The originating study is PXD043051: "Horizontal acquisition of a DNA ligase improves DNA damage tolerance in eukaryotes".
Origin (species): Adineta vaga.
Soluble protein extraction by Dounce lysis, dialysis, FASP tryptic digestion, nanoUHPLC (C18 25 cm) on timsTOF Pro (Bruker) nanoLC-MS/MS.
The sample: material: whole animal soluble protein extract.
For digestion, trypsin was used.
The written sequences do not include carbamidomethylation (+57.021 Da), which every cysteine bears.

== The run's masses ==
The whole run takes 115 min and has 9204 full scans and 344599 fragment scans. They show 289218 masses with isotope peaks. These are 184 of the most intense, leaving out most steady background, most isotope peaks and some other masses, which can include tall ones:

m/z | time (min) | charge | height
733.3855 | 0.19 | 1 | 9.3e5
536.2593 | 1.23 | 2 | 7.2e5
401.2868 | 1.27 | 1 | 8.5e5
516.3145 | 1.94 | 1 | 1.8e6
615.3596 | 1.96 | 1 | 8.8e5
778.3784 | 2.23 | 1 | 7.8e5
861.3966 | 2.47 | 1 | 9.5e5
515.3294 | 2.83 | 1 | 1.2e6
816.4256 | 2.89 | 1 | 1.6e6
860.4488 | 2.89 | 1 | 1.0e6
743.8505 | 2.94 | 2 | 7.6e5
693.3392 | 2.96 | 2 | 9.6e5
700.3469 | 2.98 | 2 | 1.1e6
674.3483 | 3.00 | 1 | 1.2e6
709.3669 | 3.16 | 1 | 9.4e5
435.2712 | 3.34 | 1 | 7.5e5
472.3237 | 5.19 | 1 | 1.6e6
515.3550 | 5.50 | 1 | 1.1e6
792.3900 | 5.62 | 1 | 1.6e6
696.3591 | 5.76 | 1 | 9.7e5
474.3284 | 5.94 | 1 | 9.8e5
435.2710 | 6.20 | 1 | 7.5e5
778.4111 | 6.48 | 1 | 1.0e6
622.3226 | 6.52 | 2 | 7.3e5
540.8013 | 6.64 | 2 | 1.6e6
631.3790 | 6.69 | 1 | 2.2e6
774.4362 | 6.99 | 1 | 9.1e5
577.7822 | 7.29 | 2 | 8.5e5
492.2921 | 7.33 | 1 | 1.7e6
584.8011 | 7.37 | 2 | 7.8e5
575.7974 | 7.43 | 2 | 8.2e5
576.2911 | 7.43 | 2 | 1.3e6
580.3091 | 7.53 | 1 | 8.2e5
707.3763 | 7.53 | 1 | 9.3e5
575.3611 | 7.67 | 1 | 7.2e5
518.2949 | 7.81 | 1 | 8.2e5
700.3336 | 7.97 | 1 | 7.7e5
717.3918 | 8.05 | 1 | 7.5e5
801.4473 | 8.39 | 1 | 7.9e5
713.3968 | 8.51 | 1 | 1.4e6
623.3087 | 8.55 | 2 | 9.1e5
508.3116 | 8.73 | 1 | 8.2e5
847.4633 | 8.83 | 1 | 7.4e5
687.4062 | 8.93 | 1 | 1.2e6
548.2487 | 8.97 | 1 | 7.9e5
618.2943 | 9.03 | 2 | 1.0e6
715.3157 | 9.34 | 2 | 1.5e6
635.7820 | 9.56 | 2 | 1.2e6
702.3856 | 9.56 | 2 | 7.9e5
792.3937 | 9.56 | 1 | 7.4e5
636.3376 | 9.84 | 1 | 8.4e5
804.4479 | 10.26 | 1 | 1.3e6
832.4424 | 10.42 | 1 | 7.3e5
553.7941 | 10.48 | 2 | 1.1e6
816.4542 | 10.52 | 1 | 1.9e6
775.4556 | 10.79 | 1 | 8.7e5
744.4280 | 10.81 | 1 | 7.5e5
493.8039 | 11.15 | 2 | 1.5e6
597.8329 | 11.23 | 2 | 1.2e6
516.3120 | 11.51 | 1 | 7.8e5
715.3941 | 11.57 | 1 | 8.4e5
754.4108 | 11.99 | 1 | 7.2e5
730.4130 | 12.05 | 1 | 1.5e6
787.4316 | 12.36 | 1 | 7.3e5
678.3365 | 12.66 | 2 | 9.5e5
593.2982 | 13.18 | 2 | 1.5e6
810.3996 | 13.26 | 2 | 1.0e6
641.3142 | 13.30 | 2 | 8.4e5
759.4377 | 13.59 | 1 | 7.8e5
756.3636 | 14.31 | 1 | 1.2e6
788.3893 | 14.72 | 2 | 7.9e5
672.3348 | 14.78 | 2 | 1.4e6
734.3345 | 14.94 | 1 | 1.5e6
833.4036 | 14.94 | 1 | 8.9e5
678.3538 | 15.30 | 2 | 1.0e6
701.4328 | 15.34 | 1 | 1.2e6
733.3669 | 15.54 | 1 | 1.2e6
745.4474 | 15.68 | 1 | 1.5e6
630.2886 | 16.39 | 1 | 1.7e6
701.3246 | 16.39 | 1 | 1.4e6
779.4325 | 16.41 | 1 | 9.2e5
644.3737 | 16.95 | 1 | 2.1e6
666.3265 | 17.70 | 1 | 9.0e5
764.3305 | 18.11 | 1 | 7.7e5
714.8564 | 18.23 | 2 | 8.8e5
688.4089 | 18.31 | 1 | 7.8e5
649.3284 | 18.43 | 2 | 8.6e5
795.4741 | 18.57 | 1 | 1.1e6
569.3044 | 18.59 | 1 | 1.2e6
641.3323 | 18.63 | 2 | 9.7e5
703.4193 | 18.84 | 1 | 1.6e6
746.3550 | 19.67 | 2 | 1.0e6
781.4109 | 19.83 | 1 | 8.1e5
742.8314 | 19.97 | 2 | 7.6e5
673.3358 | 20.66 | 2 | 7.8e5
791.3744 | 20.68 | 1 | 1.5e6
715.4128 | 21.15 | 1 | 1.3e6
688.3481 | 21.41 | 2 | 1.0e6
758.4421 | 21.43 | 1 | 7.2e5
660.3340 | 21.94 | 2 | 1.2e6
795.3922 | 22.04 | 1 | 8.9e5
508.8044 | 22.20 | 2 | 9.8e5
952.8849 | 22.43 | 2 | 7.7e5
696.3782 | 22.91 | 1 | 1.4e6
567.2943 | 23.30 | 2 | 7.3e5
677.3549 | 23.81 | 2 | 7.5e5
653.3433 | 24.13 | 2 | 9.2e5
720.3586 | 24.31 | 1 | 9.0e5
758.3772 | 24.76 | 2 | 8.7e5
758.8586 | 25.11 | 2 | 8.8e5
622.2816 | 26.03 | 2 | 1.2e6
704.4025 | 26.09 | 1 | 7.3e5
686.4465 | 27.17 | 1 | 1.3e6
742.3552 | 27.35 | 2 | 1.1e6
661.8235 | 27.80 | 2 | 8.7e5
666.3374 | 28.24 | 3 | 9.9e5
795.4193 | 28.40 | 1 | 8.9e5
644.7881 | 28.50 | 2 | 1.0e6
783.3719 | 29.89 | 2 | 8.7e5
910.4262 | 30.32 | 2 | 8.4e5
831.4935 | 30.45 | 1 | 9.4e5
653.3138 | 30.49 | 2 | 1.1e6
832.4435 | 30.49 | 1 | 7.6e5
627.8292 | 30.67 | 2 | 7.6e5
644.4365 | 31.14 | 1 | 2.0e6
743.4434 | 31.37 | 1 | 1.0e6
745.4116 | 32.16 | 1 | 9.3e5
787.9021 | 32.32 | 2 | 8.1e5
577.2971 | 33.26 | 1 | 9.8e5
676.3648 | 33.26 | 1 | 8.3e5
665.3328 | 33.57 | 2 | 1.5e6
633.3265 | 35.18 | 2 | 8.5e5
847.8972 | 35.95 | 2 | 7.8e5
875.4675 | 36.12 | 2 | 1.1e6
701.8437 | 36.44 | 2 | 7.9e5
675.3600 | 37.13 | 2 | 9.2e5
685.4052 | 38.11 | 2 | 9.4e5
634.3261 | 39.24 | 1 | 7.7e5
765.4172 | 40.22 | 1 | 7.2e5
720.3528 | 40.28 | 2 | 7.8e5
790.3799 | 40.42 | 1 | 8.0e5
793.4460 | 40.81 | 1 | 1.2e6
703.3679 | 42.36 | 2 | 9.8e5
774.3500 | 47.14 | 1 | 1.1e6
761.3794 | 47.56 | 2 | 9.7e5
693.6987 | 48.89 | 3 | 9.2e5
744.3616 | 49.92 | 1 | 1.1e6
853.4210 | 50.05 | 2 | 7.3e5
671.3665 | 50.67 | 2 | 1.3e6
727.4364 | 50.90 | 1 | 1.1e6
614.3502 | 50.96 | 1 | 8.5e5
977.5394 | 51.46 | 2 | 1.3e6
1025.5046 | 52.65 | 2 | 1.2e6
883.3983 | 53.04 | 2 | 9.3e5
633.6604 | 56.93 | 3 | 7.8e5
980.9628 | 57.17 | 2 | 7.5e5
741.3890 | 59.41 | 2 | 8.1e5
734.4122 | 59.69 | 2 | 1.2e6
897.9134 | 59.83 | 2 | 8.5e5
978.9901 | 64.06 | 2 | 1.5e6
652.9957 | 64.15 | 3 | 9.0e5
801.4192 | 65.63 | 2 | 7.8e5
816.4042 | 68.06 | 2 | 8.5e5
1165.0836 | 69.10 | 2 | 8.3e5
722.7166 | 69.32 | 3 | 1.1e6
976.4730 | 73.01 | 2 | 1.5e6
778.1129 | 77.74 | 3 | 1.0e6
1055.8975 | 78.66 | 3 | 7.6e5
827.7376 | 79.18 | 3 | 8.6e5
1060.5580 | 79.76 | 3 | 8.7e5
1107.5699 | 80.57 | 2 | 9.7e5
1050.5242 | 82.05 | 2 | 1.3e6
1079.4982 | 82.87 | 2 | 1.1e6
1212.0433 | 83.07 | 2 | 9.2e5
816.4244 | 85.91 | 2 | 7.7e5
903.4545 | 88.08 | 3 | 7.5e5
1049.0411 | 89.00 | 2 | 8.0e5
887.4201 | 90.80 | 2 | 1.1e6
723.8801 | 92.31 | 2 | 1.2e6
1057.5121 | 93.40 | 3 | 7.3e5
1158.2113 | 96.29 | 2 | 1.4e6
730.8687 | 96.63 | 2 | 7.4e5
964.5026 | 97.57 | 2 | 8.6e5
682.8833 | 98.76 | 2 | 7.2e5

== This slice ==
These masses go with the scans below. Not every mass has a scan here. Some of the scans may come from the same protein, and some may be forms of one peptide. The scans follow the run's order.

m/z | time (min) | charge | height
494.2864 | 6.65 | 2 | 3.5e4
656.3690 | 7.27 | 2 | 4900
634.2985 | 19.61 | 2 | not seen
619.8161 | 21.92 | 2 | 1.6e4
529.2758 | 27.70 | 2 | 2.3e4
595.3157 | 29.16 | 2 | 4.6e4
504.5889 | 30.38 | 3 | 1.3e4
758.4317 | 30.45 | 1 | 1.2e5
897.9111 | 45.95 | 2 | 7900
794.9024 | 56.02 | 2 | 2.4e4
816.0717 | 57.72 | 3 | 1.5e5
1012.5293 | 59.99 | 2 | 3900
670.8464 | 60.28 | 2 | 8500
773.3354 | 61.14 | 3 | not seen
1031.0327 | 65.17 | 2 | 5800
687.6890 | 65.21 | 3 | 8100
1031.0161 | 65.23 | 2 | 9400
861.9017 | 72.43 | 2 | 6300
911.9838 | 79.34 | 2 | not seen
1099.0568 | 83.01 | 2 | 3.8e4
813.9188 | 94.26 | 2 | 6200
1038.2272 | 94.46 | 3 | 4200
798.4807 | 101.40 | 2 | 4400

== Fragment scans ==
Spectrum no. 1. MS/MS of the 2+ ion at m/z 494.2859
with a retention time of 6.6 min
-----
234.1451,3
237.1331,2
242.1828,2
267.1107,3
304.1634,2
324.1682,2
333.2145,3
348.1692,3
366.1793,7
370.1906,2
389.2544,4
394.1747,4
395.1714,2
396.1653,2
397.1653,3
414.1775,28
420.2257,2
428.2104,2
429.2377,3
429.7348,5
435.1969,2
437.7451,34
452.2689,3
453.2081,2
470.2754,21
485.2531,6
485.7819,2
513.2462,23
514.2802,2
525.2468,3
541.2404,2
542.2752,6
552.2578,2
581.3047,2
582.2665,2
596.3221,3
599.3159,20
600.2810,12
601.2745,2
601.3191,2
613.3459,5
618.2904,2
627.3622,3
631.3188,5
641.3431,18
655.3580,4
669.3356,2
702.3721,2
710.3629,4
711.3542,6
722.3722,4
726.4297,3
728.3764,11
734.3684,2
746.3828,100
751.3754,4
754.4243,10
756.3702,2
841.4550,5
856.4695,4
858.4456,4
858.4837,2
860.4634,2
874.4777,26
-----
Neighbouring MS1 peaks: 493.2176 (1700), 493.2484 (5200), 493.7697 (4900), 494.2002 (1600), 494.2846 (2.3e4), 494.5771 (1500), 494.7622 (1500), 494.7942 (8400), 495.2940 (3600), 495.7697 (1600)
Peptide matches: no reliable match

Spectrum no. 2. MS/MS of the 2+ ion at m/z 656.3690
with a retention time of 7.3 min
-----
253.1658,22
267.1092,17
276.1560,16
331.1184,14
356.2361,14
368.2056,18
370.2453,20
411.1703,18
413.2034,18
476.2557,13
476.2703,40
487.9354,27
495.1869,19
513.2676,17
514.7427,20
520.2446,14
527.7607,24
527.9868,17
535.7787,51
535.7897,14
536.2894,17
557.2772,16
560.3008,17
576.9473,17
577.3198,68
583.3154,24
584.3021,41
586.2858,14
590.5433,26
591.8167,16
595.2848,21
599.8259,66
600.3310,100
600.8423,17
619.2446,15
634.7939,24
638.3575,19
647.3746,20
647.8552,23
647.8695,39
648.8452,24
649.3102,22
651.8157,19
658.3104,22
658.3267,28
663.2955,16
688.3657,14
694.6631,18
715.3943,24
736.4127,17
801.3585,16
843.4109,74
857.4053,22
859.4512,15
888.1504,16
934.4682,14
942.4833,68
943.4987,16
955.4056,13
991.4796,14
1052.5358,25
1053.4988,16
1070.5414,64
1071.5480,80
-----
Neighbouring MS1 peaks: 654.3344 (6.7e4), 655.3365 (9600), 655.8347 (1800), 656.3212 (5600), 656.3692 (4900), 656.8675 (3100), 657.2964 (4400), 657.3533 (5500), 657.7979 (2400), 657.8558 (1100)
Peptide matches:
#1 LKQVEHTLSEK (99%)
Source protein: cAMP-dependent protein kinase (EDS130_LOCUS19666, A0A814NP79, Adineta ricciae)
Ions assigned: 276.1560 (y2); 370.2453 (b3); 476.2703 (y4); 535.7787 (y9^2+); 577.3198 (y5); 583.3154 (b10^2+); 599.8259 (y10^2+); 647.8552 (prec-NH3^2+); 942.4833 (y8); 1052.5358 (y9-H2O); 1070.5414 (y9); 1071.5480 (y9 isotope)

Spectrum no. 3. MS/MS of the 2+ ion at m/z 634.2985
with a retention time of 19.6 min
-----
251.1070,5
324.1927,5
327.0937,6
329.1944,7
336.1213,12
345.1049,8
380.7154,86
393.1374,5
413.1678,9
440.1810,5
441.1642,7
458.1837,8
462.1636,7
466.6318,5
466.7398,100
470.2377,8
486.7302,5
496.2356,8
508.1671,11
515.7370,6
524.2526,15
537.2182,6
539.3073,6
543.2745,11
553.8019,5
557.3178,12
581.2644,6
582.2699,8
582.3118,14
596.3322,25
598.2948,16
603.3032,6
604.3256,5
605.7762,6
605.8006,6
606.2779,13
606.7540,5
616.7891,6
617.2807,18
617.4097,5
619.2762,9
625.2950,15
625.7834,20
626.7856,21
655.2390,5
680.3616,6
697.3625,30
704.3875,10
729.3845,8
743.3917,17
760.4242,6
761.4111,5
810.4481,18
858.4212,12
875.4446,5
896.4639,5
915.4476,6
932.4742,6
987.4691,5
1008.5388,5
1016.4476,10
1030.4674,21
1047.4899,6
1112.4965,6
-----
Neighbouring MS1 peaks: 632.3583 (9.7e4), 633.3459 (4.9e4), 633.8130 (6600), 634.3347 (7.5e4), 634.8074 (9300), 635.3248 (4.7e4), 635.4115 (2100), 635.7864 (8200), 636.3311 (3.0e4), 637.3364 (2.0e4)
Peptide matches: no reliable match

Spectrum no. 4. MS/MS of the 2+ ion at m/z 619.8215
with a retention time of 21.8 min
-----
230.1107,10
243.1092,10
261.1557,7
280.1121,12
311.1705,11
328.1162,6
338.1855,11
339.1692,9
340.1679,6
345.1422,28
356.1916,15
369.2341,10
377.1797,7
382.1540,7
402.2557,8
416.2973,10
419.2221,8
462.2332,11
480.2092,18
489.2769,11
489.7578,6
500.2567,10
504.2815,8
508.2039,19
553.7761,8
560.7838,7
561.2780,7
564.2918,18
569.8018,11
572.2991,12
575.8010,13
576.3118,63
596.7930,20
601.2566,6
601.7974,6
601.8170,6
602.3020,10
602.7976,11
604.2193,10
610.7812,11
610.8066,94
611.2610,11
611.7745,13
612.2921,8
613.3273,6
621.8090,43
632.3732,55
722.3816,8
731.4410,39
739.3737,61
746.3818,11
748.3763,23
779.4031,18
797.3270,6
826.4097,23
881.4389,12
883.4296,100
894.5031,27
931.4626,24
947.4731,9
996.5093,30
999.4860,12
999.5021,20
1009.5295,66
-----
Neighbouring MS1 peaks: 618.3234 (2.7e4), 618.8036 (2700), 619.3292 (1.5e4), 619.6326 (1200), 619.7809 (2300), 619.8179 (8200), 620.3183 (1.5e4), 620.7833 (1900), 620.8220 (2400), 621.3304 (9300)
Peptide matches:
#1 TQDYVSEIRK (99%)
Source protein: Enoyl reductase (ER) domain-containing protein (OKA104_LOCUS7158, A0A814MBH5, Adineta steineri)
Ions assigned: 230.1107 (b2); 328.1162 (b3-NH3); 345.1422 (b3); 416.2973 (y3); 480.2092 (a4); 508.2039 (b4); 560.7838 (y9-NH3^2+); 632.3732 (y5); 731.4410 (y6); 894.5031 (y7); 1009.5295 (y8)

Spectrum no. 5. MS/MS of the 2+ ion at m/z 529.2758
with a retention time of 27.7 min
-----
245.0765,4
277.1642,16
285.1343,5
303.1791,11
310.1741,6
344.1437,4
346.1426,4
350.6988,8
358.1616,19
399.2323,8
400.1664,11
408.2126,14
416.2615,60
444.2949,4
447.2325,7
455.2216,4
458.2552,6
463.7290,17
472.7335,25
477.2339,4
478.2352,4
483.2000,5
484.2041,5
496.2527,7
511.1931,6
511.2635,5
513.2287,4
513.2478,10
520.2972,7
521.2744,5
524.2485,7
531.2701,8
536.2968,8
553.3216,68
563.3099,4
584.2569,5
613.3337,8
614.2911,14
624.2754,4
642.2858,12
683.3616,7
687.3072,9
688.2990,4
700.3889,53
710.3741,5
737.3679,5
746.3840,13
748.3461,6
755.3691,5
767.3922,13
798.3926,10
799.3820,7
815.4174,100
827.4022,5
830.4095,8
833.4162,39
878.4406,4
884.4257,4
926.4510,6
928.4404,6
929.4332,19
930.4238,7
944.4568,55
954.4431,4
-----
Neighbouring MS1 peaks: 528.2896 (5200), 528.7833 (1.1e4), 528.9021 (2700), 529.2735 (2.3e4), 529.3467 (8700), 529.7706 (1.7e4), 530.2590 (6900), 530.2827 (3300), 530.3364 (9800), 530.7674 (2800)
Peptide matches:
#1 LEDFHLQR (90%)
Source protein: cAMP-dependent protein kinase (EDS130_LOCUS19666, A0A814NP79, Adineta ricciae)
Ions assigned: 245.0765 (internal-ED); 277.1642 (y4^2+); 285.1343 (internal-FH); 303.1791 (y2); 350.6988 (y5^2+); 358.1616 (b3); 399.2323 (y3-NH3); 408.2126 (y6^2+); 416.2615 (y3); 463.7290 (y7-H2O^2+); 472.7335 (y7^2+); 513.2478 (internal-DFHL); 536.2968 (y4-NH3); 553.3216 (y4); 614.2911 (a5); 624.2754 (b5-H2O); 642.2858 (b5); 683.3616 (y5-NH3); 700.3889 (y5); 737.3679 (b6-H2O); 755.3691 (b6); 798.3926 (y6-NH3); 815.4174 (y6); 926.4510 (y7-H2O); 944.4568 (y7)

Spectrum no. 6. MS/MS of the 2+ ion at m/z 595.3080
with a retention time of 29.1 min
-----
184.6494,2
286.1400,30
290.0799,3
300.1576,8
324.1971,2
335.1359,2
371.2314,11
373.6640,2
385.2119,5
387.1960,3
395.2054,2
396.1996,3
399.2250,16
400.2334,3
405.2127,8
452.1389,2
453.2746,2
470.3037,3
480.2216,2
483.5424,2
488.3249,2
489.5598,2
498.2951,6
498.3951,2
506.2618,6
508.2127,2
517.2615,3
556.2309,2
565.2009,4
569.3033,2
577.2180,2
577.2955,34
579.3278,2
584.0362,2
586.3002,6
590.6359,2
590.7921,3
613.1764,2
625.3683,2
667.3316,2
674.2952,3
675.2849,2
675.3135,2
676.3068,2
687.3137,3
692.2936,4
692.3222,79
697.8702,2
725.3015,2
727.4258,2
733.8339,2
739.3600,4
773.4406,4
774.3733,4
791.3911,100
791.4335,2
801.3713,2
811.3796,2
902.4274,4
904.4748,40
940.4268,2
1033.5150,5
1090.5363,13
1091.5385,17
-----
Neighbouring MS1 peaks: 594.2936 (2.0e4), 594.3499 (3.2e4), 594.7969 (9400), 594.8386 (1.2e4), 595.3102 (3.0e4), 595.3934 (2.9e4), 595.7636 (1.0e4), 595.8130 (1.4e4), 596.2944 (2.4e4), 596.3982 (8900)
Peptide matches:
#1 VGEIVDATTER (99%)
Source protein: Cleavage and polyadenylation specificity factor subunit 2 (JYZ213_LOCUS28451, A0A818WIM4, Adineta steineri)
Ions assigned: 286.1400 (b3); 300.1576 (internal-GEI); 371.2314 (a4); 387.1960 (y3-H2O); 396.1996 (y7^2+); 399.2250 (b4); 405.2127 (y3); 498.2951 (b5); 506.2618 (y4); 517.2615 (y9^2+); 577.2955 (y5); 586.3002 (prec-H2O^2+); 692.3222 (y6); 791.3911 (y7); 904.4748 (y8); 1033.5150 (y9); 1090.5363 (y10); 1091.5385 (y10 isotope)

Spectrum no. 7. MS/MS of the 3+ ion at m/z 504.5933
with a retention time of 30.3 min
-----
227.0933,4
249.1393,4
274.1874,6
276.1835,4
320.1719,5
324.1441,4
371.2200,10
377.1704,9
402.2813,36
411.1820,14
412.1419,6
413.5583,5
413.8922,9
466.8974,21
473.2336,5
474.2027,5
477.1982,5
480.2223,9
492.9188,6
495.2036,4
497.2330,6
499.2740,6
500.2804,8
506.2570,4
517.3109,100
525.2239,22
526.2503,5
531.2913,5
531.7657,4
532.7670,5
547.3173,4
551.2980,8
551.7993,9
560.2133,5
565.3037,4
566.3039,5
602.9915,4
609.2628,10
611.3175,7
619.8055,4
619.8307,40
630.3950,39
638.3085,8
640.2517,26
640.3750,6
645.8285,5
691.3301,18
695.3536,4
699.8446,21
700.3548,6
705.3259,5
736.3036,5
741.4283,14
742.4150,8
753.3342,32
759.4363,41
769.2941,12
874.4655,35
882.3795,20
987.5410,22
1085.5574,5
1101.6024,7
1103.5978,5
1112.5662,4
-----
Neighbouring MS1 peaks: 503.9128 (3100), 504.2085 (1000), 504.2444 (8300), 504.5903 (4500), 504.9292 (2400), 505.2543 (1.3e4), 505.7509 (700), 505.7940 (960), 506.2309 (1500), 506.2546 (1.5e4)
Peptide matches:
#1 LCHNLS[+27.9949]DLEKVR (90%)
Source protein: a variant or close relative of Cleavage and polyadenylation specificity factor subunit 2 (JYZ213_LOCUS28451, A0A818WIM4, Adineta steineri)
Ions assigned: 274.1874 (y2); 371.2200 (y6-H2O^2+); 377.1704 (b6^2+); 402.2813 (y3); 411.1820 (b3); 412.1419 (internal-CHN); 466.8974 (y11^3+); 480.2223 (internal-HNLS[+27.9949]); 497.2330 (a4); 525.2239 (b4); 551.2980 (y9^2+); 551.7993 (y9^2+ isotope); 611.3175 (y10-NH3^2+); 619.8307 (y10^2+); 638.3085 (b5); 691.3301 (y11-NH3^2+); 699.8446 (y11^2+); 736.3036 (b6-NH3); 741.4283 (y6-H2O); 742.4150 (y6-NH3); 753.3342 (b6); 759.4363 (y6); 874.4655 (y7); 987.5410 (y8); 1101.6024 (y9)

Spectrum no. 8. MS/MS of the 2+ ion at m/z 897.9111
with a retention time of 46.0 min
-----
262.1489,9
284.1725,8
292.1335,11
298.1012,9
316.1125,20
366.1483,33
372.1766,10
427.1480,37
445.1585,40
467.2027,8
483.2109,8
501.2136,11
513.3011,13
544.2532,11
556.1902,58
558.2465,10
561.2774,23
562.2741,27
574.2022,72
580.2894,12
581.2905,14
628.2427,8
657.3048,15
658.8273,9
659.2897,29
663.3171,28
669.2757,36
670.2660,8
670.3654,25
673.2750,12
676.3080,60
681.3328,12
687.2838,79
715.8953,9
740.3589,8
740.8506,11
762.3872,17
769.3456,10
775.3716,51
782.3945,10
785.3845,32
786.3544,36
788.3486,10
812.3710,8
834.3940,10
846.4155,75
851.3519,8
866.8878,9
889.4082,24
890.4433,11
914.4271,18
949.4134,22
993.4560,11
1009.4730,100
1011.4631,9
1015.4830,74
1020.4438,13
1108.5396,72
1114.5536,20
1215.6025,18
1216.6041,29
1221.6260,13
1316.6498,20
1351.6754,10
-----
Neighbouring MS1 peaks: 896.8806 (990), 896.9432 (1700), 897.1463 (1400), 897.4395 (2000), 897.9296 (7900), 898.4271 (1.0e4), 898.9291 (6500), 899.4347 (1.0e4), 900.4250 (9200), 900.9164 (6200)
Peptide matches:
#1 EGEEEIVYAVDYNHK (99%)
Source protein: Cleavage and polyadenylation specificity factor subunit 2 (JYZ213_LOCUS28451, A0A818WIM4, Adineta steineri)
Ions assigned: 284.1725 (y2); 298.1012 (b3-H2O); 316.1125 (b3); 372.1766 (internal-EEI); 427.1480 (b4-H2O); 445.1585 (b4); 544.2532 (y4-NH3); 556.1902 (b5-H2O); 561.2774 (y4); 574.2022 (b5); 659.2897 (a6); 669.2757 (b6-H2O); 676.3080 (y5); 687.2838 (b6); 740.3589 (y12^2+); 775.3716 (y6); 786.3544 (b7); 846.4155 (y7); 889.4082 (prec-NH3^2+); 949.4134 (b8); 1009.4730 (y8); 1020.4438 (b9); 1108.5396 (y9); 1221.6260 (y10)

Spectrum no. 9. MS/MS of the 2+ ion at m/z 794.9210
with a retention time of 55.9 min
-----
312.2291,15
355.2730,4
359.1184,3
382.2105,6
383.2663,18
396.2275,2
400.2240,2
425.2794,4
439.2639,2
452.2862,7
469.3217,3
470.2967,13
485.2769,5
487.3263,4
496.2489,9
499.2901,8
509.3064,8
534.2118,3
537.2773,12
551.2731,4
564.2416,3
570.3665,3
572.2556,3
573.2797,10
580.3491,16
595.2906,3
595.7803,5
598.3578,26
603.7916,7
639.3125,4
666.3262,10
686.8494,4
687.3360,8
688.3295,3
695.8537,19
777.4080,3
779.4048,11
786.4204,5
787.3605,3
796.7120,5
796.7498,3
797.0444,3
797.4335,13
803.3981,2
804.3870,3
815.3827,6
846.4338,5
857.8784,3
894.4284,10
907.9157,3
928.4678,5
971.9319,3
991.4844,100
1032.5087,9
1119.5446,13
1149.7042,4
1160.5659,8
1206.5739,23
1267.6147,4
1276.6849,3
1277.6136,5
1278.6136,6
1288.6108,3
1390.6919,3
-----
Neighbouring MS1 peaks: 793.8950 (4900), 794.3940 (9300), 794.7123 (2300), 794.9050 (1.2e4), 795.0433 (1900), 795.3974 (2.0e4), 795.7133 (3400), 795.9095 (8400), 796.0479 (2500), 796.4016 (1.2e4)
Peptide matches:
#1 VVLASQPDLESGFAR (99%)
Source protein: Cleavage and polyadenylation specificity factor subunit 2 (JYZ213_LOCUS28451, A0A818WIM4, Adineta steineri)
Ions assigned: 312.2291 (b3); 355.2730 (a4); 383.2663 (b4); 452.2862 (b5-H2O); 470.2967 (b5); 496.2489 (y9^2+); 537.2773 (y5); 551.2731 (y10-H2O^2+); 580.3491 (b6-H2O); 598.3578 (b6); 603.7916 (y11^2+); 639.3125 (y12^2+); 666.3262 (y6); 686.8494 (y13-H2O^2+); 687.3360 (y13-NH3^2+); 695.8537 (y13^2+); 779.4048 (y7); 894.4284 (y8); 991.4844 (y9); 1119.5446 (y10); 1206.5739 (y11); 1277.6136 (y12); 1278.6136 (y12 isotope); 1390.6919 (y13)

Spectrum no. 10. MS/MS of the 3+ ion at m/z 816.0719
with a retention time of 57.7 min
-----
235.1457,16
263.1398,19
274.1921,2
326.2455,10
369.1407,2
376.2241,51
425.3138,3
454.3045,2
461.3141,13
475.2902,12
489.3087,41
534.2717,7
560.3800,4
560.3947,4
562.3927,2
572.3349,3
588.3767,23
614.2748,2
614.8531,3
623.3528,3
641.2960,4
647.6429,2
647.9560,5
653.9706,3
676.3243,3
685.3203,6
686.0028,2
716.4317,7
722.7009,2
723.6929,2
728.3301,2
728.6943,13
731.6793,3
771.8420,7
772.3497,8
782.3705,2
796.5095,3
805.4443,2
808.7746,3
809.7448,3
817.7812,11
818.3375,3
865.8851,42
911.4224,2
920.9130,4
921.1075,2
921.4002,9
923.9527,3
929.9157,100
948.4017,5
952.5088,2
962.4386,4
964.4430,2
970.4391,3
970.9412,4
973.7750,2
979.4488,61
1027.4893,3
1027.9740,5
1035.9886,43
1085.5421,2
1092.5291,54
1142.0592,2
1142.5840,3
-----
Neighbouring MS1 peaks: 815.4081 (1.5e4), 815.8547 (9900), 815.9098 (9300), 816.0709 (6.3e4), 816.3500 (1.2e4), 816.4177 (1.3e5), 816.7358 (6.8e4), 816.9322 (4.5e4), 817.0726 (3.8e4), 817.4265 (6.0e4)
Peptide matches: unidentified

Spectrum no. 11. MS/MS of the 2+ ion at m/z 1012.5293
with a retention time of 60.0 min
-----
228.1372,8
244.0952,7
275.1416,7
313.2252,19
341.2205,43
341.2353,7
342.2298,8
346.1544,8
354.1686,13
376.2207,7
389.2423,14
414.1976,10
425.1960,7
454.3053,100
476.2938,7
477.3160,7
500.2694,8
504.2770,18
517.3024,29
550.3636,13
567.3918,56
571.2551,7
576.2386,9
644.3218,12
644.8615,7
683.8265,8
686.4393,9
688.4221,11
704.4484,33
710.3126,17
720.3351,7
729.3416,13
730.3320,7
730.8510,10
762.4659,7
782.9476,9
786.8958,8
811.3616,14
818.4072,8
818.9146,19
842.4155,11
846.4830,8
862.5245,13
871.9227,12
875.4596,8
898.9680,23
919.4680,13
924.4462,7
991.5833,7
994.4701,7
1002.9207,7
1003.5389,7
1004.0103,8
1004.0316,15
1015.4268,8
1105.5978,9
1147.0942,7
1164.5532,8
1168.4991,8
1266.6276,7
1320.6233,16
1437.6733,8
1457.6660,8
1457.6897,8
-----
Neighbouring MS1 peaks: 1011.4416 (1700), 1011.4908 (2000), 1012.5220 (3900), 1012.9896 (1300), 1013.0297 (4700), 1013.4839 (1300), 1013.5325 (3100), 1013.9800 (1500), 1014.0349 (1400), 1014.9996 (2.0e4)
Peptide matches:
#1 NLILIHGTQDCIEQLEK (99%)
Source protein: Cleavage and polyadenylation specificity factor subunit 2 (JYZ213_LOCUS28451, A0A818WIM4, Adineta steineri)
Ions assigned: 228.1372 (b2); 244.0952 (internal-QD); 313.2252 (a3); 341.2205 (b3); 389.2423 (y3); 454.3053 (b4); 500.2694 (y4-NH3); 517.3024 (y4); 550.3636 (b5-NH3); 567.3918 (b5); 686.4393 (b6-H2O); 704.4484 (b6); 720.3351 (y12-H2O^2+); 729.3416 (y12^2+); 818.4072 (b14^2+); 842.4155 (y14^2+); 862.5245 (b8); 898.9680 (y15^2+); 919.4680 (y7); 1003.5389 (prec-H2O^2+); 1004.0103 (prec-NH3^2+); 1004.0316 (prec-H2O^2+ isotope); 1105.5978 (b10); 1320.6233 (y11); 1457.6660 (y12)

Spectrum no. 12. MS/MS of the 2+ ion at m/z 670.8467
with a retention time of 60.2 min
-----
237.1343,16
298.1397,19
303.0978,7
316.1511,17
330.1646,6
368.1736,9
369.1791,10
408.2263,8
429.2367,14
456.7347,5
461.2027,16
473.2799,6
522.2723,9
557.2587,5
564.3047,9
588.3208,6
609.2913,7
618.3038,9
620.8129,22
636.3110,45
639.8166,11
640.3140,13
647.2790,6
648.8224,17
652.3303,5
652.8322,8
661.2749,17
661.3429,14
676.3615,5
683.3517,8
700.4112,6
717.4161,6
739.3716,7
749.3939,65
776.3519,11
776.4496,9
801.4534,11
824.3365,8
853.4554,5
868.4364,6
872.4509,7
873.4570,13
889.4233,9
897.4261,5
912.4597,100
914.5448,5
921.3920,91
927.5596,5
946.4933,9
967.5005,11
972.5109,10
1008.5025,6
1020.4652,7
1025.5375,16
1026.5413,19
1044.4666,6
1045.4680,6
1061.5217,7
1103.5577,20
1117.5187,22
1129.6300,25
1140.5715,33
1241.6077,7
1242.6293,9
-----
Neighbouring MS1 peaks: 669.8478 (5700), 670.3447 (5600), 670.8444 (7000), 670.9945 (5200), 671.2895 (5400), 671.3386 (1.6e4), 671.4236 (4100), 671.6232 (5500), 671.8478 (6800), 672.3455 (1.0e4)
Peptide matches:
#1 VTDIYLNFAER (99%)
Source protein: Ubiquitin conjugation factor E4 A (EDS130_LOCUS29755, A0A814J8M9, Adineta ricciae)
Ions assigned: 298.1397 (b3-H2O); 316.1511 (b3); 330.1646 (internal-TDI); 429.2367 (b4); 456.7347 (y7^2+); 522.2723 (y4); 618.3038 (y5-H2O); 636.3110 (y5); 749.3939 (y6); 912.4597 (y7); 1008.5025 (y8-NH3); 1025.5375 (y8); 1026.5413 (y8 isotope); 1140.5715 (y9); 1241.6077 (y10)

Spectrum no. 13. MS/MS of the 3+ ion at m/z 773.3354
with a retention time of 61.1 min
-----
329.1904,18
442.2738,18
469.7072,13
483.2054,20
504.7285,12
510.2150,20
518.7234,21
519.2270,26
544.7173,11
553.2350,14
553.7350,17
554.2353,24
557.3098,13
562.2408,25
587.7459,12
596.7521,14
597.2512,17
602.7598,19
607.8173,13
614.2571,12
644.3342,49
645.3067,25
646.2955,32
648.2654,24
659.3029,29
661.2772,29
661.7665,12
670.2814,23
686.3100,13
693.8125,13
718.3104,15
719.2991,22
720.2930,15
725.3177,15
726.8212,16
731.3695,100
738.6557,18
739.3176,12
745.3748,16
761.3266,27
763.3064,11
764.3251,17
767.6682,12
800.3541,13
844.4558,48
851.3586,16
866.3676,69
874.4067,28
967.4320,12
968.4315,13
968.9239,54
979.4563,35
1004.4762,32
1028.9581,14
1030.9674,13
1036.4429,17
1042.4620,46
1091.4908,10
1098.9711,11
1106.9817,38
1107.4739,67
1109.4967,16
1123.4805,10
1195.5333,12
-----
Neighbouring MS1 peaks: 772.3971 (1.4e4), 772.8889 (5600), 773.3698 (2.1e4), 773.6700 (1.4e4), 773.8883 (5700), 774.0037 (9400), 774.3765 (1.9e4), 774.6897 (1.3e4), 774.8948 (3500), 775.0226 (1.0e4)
Peptide matches:
#1 YDEKPMSNAASELYAHEFES (99%)
Source protein: cAMP-dependent protein kinase (EDS130_LOCUS19666, A0A814NP79, Adineta ricciae)
Ions assigned: 483.2054 (b8^2+); 510.2150 (b9-NH3^2+); 518.7234 (b9^2+); 519.2270 (b9^2+ isotope); 553.7350 (y9-H2O^2+); 554.2353 (b10^2+); 597.2512 (y10-H2O^2+); 648.2654 (y5); 719.2991 (y6); 725.3177 (y13-H2O^2+); 764.3251 (b6); 767.6682 (prec-NH3^3+); 800.3541 (b14^2+); 851.3586 (b7); 968.9239 (b17^2+); 1036.4429 (b9); 1042.4620 (b18^2+); 1106.9817 (b19^2+); 1107.4739 (b10)

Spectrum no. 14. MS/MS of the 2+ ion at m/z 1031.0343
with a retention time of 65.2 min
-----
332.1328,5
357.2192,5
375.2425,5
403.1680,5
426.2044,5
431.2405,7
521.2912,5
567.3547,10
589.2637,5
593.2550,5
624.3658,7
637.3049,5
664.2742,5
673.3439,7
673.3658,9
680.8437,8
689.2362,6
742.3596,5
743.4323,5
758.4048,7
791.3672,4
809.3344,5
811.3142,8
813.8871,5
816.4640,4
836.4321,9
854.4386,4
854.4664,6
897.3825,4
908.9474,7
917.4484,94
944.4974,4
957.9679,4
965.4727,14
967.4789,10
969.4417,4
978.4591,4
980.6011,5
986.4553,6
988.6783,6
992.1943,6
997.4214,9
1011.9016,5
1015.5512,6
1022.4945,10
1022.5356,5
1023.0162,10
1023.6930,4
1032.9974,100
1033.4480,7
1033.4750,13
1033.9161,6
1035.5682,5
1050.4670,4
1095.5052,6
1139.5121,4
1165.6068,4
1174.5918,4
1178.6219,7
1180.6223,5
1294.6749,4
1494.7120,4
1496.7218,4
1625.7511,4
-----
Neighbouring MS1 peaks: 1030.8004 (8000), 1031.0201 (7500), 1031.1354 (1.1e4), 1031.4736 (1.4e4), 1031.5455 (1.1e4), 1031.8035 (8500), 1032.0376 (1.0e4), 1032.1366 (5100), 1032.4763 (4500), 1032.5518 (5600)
Peptide matches:
#1 KVPLEGTELEEYLEQQR (99%)
Source protein: Cleavage and polyadenylation specificity factor subunit 2 (JYZ213_LOCUS28451, A0A818WIM4, Adineta steineri)
Ions assigned: 431.2405 (y3); 567.3547 (b5); 624.3658 (b6); 673.3658 (y5); 836.4321 (y6); 854.4664 (b8); 908.9474 (y15-NH3^2+); 917.4484 (y15^2+); 957.9679 (y16-H2O^2+); 965.4727 (y7); 1022.5356 (prec-NH3^2+); 1494.7120 (y12)

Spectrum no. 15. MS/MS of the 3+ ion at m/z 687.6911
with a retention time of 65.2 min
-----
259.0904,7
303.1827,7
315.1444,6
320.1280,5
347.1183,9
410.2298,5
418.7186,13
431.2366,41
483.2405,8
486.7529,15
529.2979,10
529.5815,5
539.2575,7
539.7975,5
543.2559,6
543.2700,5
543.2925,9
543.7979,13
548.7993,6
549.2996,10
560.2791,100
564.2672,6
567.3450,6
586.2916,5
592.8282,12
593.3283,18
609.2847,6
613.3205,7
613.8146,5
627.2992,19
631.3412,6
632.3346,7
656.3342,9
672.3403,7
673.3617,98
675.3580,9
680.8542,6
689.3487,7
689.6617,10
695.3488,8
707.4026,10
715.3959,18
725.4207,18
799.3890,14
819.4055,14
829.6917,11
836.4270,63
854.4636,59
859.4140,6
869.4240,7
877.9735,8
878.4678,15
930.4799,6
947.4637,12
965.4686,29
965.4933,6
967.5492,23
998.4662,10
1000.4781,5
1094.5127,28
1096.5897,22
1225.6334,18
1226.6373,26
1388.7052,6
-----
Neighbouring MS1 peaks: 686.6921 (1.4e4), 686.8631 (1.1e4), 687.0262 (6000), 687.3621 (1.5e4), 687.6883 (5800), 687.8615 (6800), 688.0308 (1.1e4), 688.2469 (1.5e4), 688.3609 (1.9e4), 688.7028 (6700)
Same neutral mass as scan 14, in a different charge state and at about the same time. The peaks in common include that scan's b8, y3, y5, y6 and y7.
Peptide matches:
#1 KVPLEGTELEEYLEQQR (99%)
Source protein: Cleavage and polyadenylation specificity factor subunit 2 (JYZ213_LOCUS28451, A0A818WIM4, Adineta steineri)
Ions assigned: 418.7186 (y6^2+); 431.2366 (y3); 483.2405 (y7^2+); 539.7975 (b10-H2O^2+); 543.2559 (y4-NH3); 548.7993 (b10^2+); 560.2791 (y4); 613.3205 (b11^2+); 627.2992 (internal-PLEGTE); 656.3342 (y5-NH3); 673.3617 (y5); 725.4207 (b7); 819.4055 (y6-NH3); 836.4270 (y6); 854.4636 (b8); 947.4637 (y7-H2O); 965.4686 (y7); 967.5492 (b9); 1094.5127 (y8); 1096.5897 (b10); 1225.6334 (b11); 1226.6373 (b11 isotope); 1388.7052 (b12)

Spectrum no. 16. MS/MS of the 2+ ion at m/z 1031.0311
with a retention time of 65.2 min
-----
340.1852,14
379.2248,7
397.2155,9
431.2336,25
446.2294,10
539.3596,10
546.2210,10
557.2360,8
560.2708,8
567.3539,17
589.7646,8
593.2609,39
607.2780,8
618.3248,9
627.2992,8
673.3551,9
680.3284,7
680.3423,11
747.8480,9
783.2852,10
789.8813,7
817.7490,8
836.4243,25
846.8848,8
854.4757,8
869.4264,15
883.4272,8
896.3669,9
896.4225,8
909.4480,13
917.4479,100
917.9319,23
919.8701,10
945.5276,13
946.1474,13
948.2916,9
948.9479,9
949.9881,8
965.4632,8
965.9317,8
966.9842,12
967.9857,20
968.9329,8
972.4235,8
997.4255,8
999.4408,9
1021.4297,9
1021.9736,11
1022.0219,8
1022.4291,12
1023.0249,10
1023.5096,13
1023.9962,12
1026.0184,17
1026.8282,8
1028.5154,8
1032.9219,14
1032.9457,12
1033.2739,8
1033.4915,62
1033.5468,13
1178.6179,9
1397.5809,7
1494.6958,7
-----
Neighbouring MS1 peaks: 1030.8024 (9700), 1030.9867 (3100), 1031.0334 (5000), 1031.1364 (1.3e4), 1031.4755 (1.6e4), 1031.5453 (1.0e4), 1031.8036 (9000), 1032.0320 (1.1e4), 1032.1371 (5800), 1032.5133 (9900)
The same neutral mass as scan 15, at another charge and at about the same time. Shared peaks include that scan's b8, y3, y4, y5, y6 and y7.
Peptide matches:
#1 KVPLEGTELEEYLEQQR (99%)
Source protein: Cleavage and polyadenylation specificity factor subunit 2 (JYZ213_LOCUS28451, A0A818WIM4, Adineta steineri)
Ions assigned: 340.1852 (internal-PLE); 431.2336 (y3); 560.2708 (y4); 567.3539 (b5); 627.2992 (internal-PLEGTE); 673.3551 (y5); 747.8480 (y12^2+); 836.4243 (y6); 854.4757 (b8); 917.4479 (y15^2+); 965.4632 (y7); 966.9842 (y16^2+); 1022.0219 (prec-H2O^2+); 1494.6958 (y12)

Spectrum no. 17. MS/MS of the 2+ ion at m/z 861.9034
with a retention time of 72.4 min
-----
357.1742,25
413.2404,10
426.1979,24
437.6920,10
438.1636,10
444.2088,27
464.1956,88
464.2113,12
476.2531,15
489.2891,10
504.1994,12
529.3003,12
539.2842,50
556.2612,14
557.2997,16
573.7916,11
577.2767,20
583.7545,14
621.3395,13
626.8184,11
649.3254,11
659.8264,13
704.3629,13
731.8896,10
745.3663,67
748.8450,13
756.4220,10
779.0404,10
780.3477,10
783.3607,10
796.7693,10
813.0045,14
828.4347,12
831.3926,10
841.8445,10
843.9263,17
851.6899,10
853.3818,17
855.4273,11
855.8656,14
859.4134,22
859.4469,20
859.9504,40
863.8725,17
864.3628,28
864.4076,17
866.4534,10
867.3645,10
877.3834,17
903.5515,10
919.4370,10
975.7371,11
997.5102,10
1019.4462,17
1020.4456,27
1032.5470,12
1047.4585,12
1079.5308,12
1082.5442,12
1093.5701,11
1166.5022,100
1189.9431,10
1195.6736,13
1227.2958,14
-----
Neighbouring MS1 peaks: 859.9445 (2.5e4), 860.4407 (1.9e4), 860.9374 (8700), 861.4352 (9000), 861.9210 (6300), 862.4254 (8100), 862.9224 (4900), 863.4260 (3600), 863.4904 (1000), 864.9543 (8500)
Peptide matches:
#1 DIQSIFCNPAICER (99%)
Source protein: Ubiquitin conjugation factor E4 A (EDS130_LOCUS29755, A0A814J8M9, Adineta ricciae)
Ions assigned: 357.1742 (b3); 426.1979 (b4-H2O); 444.2088 (b4); 464.1956 (y3); 476.2531 (internal-QSIF); 529.3003 (a5); 539.2842 (b5-H2O); 557.2997 (b5); 577.2767 (y4); 583.7545 (y9^2+); 704.3629 (b6); 745.3663 (y6); 853.3818 (prec-NH3^2+); 859.4134 (y7); 864.4076 (b7); 1019.4462 (y8); 1166.5022 (y9)

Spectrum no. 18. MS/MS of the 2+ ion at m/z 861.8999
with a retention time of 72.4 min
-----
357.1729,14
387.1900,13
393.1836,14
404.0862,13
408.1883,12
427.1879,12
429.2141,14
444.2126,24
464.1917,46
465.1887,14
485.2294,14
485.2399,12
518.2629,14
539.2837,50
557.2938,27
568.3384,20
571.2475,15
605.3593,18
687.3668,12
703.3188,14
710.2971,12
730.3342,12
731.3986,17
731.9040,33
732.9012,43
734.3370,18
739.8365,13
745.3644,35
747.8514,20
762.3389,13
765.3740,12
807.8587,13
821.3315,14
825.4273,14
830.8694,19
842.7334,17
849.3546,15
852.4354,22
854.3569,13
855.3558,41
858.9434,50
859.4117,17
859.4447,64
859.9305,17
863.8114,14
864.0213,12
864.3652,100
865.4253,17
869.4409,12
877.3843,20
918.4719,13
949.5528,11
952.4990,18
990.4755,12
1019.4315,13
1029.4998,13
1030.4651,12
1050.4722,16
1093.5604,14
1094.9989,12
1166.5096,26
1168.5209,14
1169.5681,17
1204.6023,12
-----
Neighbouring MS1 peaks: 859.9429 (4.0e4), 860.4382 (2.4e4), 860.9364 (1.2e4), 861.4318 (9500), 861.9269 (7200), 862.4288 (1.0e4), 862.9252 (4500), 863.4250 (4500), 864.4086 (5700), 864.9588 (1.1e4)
Same precursor as scan 17 and at about the same time. Recurring here: scan 17's b3, b4, b5, y3, y6, y7, y8 and y9.
Peptide matches:
#1 DIQSIFCNPAICER (99%)
Source protein: Ubiquitin conjugation factor E4 A (EDS130_LOCUS29755, A0A814J8M9, Adineta ricciae)
Ions assigned: 357.1729 (b3); 427.1879 (b4-NH3); 444.2126 (b4); 464.1917 (y3); 539.2837 (b5-H2O); 557.2938 (b5); 745.3644 (y6); 747.8514 (y12^2+); 859.4117 (y7); 1019.4315 (y8); 1166.5096 (y9)

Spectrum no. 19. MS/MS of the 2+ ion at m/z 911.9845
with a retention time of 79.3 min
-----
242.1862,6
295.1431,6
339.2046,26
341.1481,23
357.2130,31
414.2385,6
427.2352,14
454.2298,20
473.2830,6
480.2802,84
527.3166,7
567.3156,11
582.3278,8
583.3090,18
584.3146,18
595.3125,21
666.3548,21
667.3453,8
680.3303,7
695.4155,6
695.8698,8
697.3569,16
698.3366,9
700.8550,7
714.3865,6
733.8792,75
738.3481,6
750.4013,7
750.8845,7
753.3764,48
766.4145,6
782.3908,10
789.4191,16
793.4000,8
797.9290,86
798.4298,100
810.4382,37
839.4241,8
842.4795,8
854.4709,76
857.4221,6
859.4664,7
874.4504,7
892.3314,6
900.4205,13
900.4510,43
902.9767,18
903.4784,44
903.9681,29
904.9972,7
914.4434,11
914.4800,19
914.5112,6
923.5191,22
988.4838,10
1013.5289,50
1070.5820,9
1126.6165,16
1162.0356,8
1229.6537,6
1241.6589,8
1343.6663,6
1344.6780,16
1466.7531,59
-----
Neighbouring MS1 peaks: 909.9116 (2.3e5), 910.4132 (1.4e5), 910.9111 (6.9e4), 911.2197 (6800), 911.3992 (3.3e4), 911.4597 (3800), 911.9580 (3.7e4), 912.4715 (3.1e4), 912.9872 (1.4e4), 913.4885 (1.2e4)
Peptide matches:
#1 DLKPENILFSADGYLK (95%)
Source protein: cAMP-dependent protein kinase (EDS130_LOCUS19666, A0A814NP79, Adineta ricciae)
Ions assigned: 242.1862 (y2-H2O); 339.2046 (b3-H2O); 341.1481 (internal-PEN); 357.2130 (b3); 454.2298 (internal-PENI); 480.2802 (y4); 567.3156 (internal-PENIL); 583.3090 (b5); 595.3125 (y5); 666.3548 (y6); 680.3303 (b6-NH3); 697.3569 (b6); 700.8550 (b13^2+); 714.3865 (internal-PENILF); 733.8792 (y13^2+); 753.3764 (y7); 782.3908 (b14^2+); 789.4191 (y14-NH3^2+); 793.4000 (b7-NH3); 797.9290 (y14^2+); 798.4298 (y14^2+ isotope); 810.4382 (b7); 854.4709 (y15^2+); 900.4510 (y8); 902.9767 (prec-H2O^2+); 903.4784 (prec-NH3^2+); 923.5191 (b8); 1013.5289 (y9); 1070.5820 (b9); 1126.6165 (y10); 1343.6663 (b12); 1466.7531 (y13)

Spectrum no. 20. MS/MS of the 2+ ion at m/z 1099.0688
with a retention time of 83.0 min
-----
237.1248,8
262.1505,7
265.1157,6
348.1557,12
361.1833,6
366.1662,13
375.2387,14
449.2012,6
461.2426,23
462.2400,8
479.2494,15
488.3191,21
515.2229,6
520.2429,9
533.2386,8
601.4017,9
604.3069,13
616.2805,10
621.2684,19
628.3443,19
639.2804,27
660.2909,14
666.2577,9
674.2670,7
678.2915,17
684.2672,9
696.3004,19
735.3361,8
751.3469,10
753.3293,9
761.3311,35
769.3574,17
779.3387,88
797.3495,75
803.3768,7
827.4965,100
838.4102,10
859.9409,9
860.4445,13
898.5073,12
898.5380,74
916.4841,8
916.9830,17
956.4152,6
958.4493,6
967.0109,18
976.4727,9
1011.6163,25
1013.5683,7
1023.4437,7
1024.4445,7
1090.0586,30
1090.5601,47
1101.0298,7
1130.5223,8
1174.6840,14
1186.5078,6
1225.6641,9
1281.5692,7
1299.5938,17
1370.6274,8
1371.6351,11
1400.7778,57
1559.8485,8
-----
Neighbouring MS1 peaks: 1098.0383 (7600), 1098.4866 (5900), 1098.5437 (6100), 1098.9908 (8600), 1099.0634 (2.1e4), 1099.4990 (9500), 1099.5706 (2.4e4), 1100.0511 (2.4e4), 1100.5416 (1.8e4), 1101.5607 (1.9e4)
Peptide matches:
#1 TYTLCGTPEYIAPEIILSR (99%)
Source protein: cAMP-dependent protein kinase (EDS130_LOCUS19666, A0A814NP79, Adineta ricciae)
Ions assigned: 237.1248 (a2); 262.1505 (y2); 265.1157 (b2); 348.1557 (b3-H2O); 366.1662 (b3); 375.2387 (y3); 461.2426 (b4-H2O); 479.2494 (b4); 488.3191 (y4); 601.4017 (y5); 621.2684 (b5-H2O); 639.2804 (b5); 678.2915 (b6-H2O); 696.3004 (b6); 769.3574 (a7); 779.3387 (b7-H2O); 797.3495 (b7); 827.4965 (y7); 859.9409 (y15^2+); 860.4445 (y15^2+ isotope); 898.5380 (y8); 916.4841 (y16^2+); 967.0109 (y17^2+); 1011.6163 (y9); 1023.4437 (b9); 1024.4445 (b9 isotope); 1090.0586 (prec-H2O^2+); 1090.5601 (prec-NH3^2+); 1174.6840 (y10); 1186.5078 (b10); 1281.5692 (b11-H2O); 1299.5938 (b11); 1370.6274 (b12); 1371.6351 (b12 isotope); 1400.7778 (y12)

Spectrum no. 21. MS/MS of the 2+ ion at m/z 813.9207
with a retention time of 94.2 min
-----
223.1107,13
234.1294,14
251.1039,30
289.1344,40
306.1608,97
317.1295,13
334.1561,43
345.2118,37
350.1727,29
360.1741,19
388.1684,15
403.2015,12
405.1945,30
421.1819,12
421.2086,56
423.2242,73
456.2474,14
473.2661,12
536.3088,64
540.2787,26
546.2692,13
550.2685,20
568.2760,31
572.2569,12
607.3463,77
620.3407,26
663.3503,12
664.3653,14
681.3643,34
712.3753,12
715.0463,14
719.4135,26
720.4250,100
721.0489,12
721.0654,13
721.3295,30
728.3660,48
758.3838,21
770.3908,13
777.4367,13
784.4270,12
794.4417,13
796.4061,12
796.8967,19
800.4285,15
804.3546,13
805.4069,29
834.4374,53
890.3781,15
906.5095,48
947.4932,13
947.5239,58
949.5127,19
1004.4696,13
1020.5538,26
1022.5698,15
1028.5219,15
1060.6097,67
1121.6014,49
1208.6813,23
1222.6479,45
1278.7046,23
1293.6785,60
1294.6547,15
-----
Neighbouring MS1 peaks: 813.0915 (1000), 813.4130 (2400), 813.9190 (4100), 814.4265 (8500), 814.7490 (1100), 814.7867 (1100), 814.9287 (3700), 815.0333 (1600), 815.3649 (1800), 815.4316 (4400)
Peptide matches:
#1 WFATTNWIAIFEK (99%)
Source protein: cAMP-dependent protein kinase (EDS130_LOCUS19666, A0A814NP79, Adineta ricciae)
Ions assigned: 306.1608 (a2); 334.1561 (b2); 405.1945 (b3); 421.2086 (internal-FATT); 423.2242 (y3); 536.3088 (y4); 607.3463 (y5); 720.4250 (y6); 721.3295 (b6); 805.4069 (prec-NH3^2+); 890.3781 (b7-NH3); 906.5095 (y7); 1020.5538 (y8); 1121.6014 (y9); 1222.6479 (y10); 1293.6785 (y11)

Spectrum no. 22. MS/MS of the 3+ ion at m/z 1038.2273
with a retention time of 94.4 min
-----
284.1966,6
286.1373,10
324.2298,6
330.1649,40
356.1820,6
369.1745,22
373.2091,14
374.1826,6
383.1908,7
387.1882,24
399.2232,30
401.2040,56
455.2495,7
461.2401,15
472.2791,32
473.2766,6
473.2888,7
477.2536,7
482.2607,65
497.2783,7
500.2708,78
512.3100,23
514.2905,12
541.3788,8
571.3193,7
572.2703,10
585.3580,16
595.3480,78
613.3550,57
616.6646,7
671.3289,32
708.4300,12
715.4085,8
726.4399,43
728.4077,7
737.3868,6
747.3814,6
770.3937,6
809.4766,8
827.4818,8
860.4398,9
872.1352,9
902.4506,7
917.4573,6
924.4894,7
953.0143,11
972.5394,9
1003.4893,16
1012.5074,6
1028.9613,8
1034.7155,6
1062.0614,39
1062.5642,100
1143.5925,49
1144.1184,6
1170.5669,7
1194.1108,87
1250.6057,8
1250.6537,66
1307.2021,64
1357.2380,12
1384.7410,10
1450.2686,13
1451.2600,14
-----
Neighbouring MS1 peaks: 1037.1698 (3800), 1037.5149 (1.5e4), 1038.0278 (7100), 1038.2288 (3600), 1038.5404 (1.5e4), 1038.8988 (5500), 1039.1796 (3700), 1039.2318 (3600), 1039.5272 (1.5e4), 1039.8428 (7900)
Peptide matches:
#1 TIDAVLITYPDIYHLGALPYLVGHCGLK (90%)
Source protein: a variant or close relative of Cleavage and polyadenylation specificity factor subunit 2 (JYZ213_LOCUS28451, A0A818WIM4, Adineta steineri)
Ions assigned: 284.1966 (internal-AVL); 286.1373 (internal-DAV); 330.1649 (b3); 373.2091 (a4); 383.1908 (b4-H2O); 399.2232 (internal-IDAV); 401.2040 (b4); 472.2791 (a5); 473.2766 (internal-PYLV); 477.2536 (y4); 482.2607 (b5-H2O); 500.2708 (b5); 585.3580 (a6); 595.3480 (b6-H2O); 613.3550 (b6); 671.3289 (y6); 708.4300 (b7-H2O); 726.4399 (b7); 770.3937 (y7); 809.4766 (b8-H2O); 827.4818 (b8); 972.5394 (b9-H2O); 1062.0614 (y19^2+); 1143.5925 (y10); 1194.1108 (y21^2+); 1250.6537 (y22^2+); 1307.2021 (y23^2+); 1384.7410 (y13)

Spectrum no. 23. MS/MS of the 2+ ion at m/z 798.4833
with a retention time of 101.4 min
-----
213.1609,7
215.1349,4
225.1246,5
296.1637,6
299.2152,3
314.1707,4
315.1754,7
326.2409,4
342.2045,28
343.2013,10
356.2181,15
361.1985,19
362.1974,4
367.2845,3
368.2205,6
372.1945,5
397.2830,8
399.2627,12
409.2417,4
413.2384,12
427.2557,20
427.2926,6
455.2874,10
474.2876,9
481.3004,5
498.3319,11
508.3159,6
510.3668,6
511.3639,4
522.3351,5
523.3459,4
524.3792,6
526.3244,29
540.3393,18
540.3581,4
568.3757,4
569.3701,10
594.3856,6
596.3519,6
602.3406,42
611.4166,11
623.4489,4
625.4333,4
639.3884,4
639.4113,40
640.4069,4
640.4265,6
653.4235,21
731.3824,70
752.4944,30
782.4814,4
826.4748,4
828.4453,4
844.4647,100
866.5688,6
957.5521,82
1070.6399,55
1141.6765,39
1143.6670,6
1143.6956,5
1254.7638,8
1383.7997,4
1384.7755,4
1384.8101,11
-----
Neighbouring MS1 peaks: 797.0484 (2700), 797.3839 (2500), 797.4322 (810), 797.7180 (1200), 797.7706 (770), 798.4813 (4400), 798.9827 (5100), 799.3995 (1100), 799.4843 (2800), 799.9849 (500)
Peptide matches:
#1 VLELALLLEQLWR (99%)
Source protein: Cleavage and polyadenylation specificity factor subunit 2 (JYZ213_LOCUS28451, A0A818WIM4, Adineta steineri)
Ions assigned: 213.1609 (b2); 296.1637 (internal-ELA-H2O); 314.1707 (internal-ELA); 342.2045 (b3); 356.2181 (internal-LEL); 361.1985 (y2); 427.2557 (internal-LELA); 427.2926 (a4); 455.2874 (b4); 474.2876 (y3); 498.3319 (a5); 508.3159 (b5-H2O); 526.3244 (b5); 602.3406 (y4); 611.4166 (a6); 639.4113 (b6); 731.3824 (y5); 752.4944 (b7); 844.4647 (y6); 957.5521 (y7); 1070.6399 (y8); 1141.6765 (y9); 1254.7638 (y10); 1383.7997 (y11)

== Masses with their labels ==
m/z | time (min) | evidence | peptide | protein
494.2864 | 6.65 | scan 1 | no label | -
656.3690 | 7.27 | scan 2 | LKQVEHTLSEK | cAMP-dependent protein kinase (A0A814NP79)
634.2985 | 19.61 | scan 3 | no label | -
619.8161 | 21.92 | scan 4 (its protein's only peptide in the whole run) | TQDYVSEIRK | Enoyl reductase (ER) domain-containing protein (A0A814MBH5) (rests on one peptide)
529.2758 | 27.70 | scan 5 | LEDFHLQR | cAMP-dependent protein kinase (A0A814NP79)
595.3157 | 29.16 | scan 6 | VGEIVDATTER | Cleavage and polyadenylation specificity factor subunit 2 (A0A818WIM4)
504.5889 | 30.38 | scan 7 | LCHNLS[+27.9949]DLEKVR | a variant or close relative of Cleavage and polyadenylation specificity factor subunit 2 (A0A818WIM4)
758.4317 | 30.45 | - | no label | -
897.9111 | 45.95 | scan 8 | EGEEEIVYAVDYNHK | Cleavage and polyadenylation specificity factor subunit 2 (A0A818WIM4)
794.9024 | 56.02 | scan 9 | VVLASQPDLESGFAR | Cleavage and polyadenylation specificity factor subunit 2 (A0A818WIM4)
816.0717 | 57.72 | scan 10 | no label | -
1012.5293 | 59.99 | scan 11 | NLILIHGTQDCIEQLEK | Cleavage and polyadenylation specificity factor subunit 2 (A0A818WIM4)
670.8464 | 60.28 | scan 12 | VTDIYLNFAER | Ubiquitin conjugation factor E4 A (A0A814J8M9)
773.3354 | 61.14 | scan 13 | YDEKPMSNAASELYAHEFES | cAMP-dependent protein kinase (A0A814NP79)
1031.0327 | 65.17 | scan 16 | KVPLEGTELEEYLEQQR | Cleavage and polyadenylation specificity factor subunit 2 (A0A818WIM4)
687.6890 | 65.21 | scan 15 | KVPLEGTELEEYLEQQR | Cleavage and polyadenylation specificity factor subunit 2 (A0A818WIM4)
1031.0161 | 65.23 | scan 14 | KVPLEGTELEEYLEQQR | Cleavage and polyadenylation specificity factor subunit 2 (A0A818WIM4)
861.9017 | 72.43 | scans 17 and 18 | DIQSIFCNPAICER | Ubiquitin conjugation factor E4 A (A0A814J8M9)
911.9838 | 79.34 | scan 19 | DLKPENILFSADGYLK | cAMP-dependent protein kinase (A0A814NP79)
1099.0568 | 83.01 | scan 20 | TYTLCGTPEYIAPEIILSR | cAMP-dependent protein kinase (A0A814NP79)
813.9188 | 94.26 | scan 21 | WFATTNWIAIFEK | cAMP-dependent protein kinase (A0A814NP79)
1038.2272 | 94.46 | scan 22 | TIDAVLITYPDIYHLGALPYLVGHCGLK | a variant or close relative of Cleavage and polyadenylation specificity factor subunit 2 (A0A818WIM4)
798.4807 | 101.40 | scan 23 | VLELALLLEQLWR | Cleavage and polyadenylation specificity factor subunit 2 (A0A818WIM4)

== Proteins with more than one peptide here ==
- Scans 2, 5, 13, 19, 20 and 21: 6 peptides of cAMP-dependent protein kinase (EDS130_LOCUS19666, A0A814NP79, Adineta ricciae). These scans cover residues 51-58, 91-101, 175-190, 204-222, 305-317 and 335-354 of its 355 residues.
- Scans 6, 7, 8, 9, 11, 14, 15, 16, 22 and 23: 8 peptides of Cleavage and polyadenylation specificity factor subunit 2 (JYZ213_LOCUS28451, A0A818WIM4, Adineta steineri) or of its close relatives.
- Scans 12, 17 and 18: 2 peptides of Ubiquitin conjugation factor E4 A (EDS130_LOCUS29755, A0A814J8M9, Adineta ricciae). These scans cover residues 815-828 and 867-877 of its 1013 residues.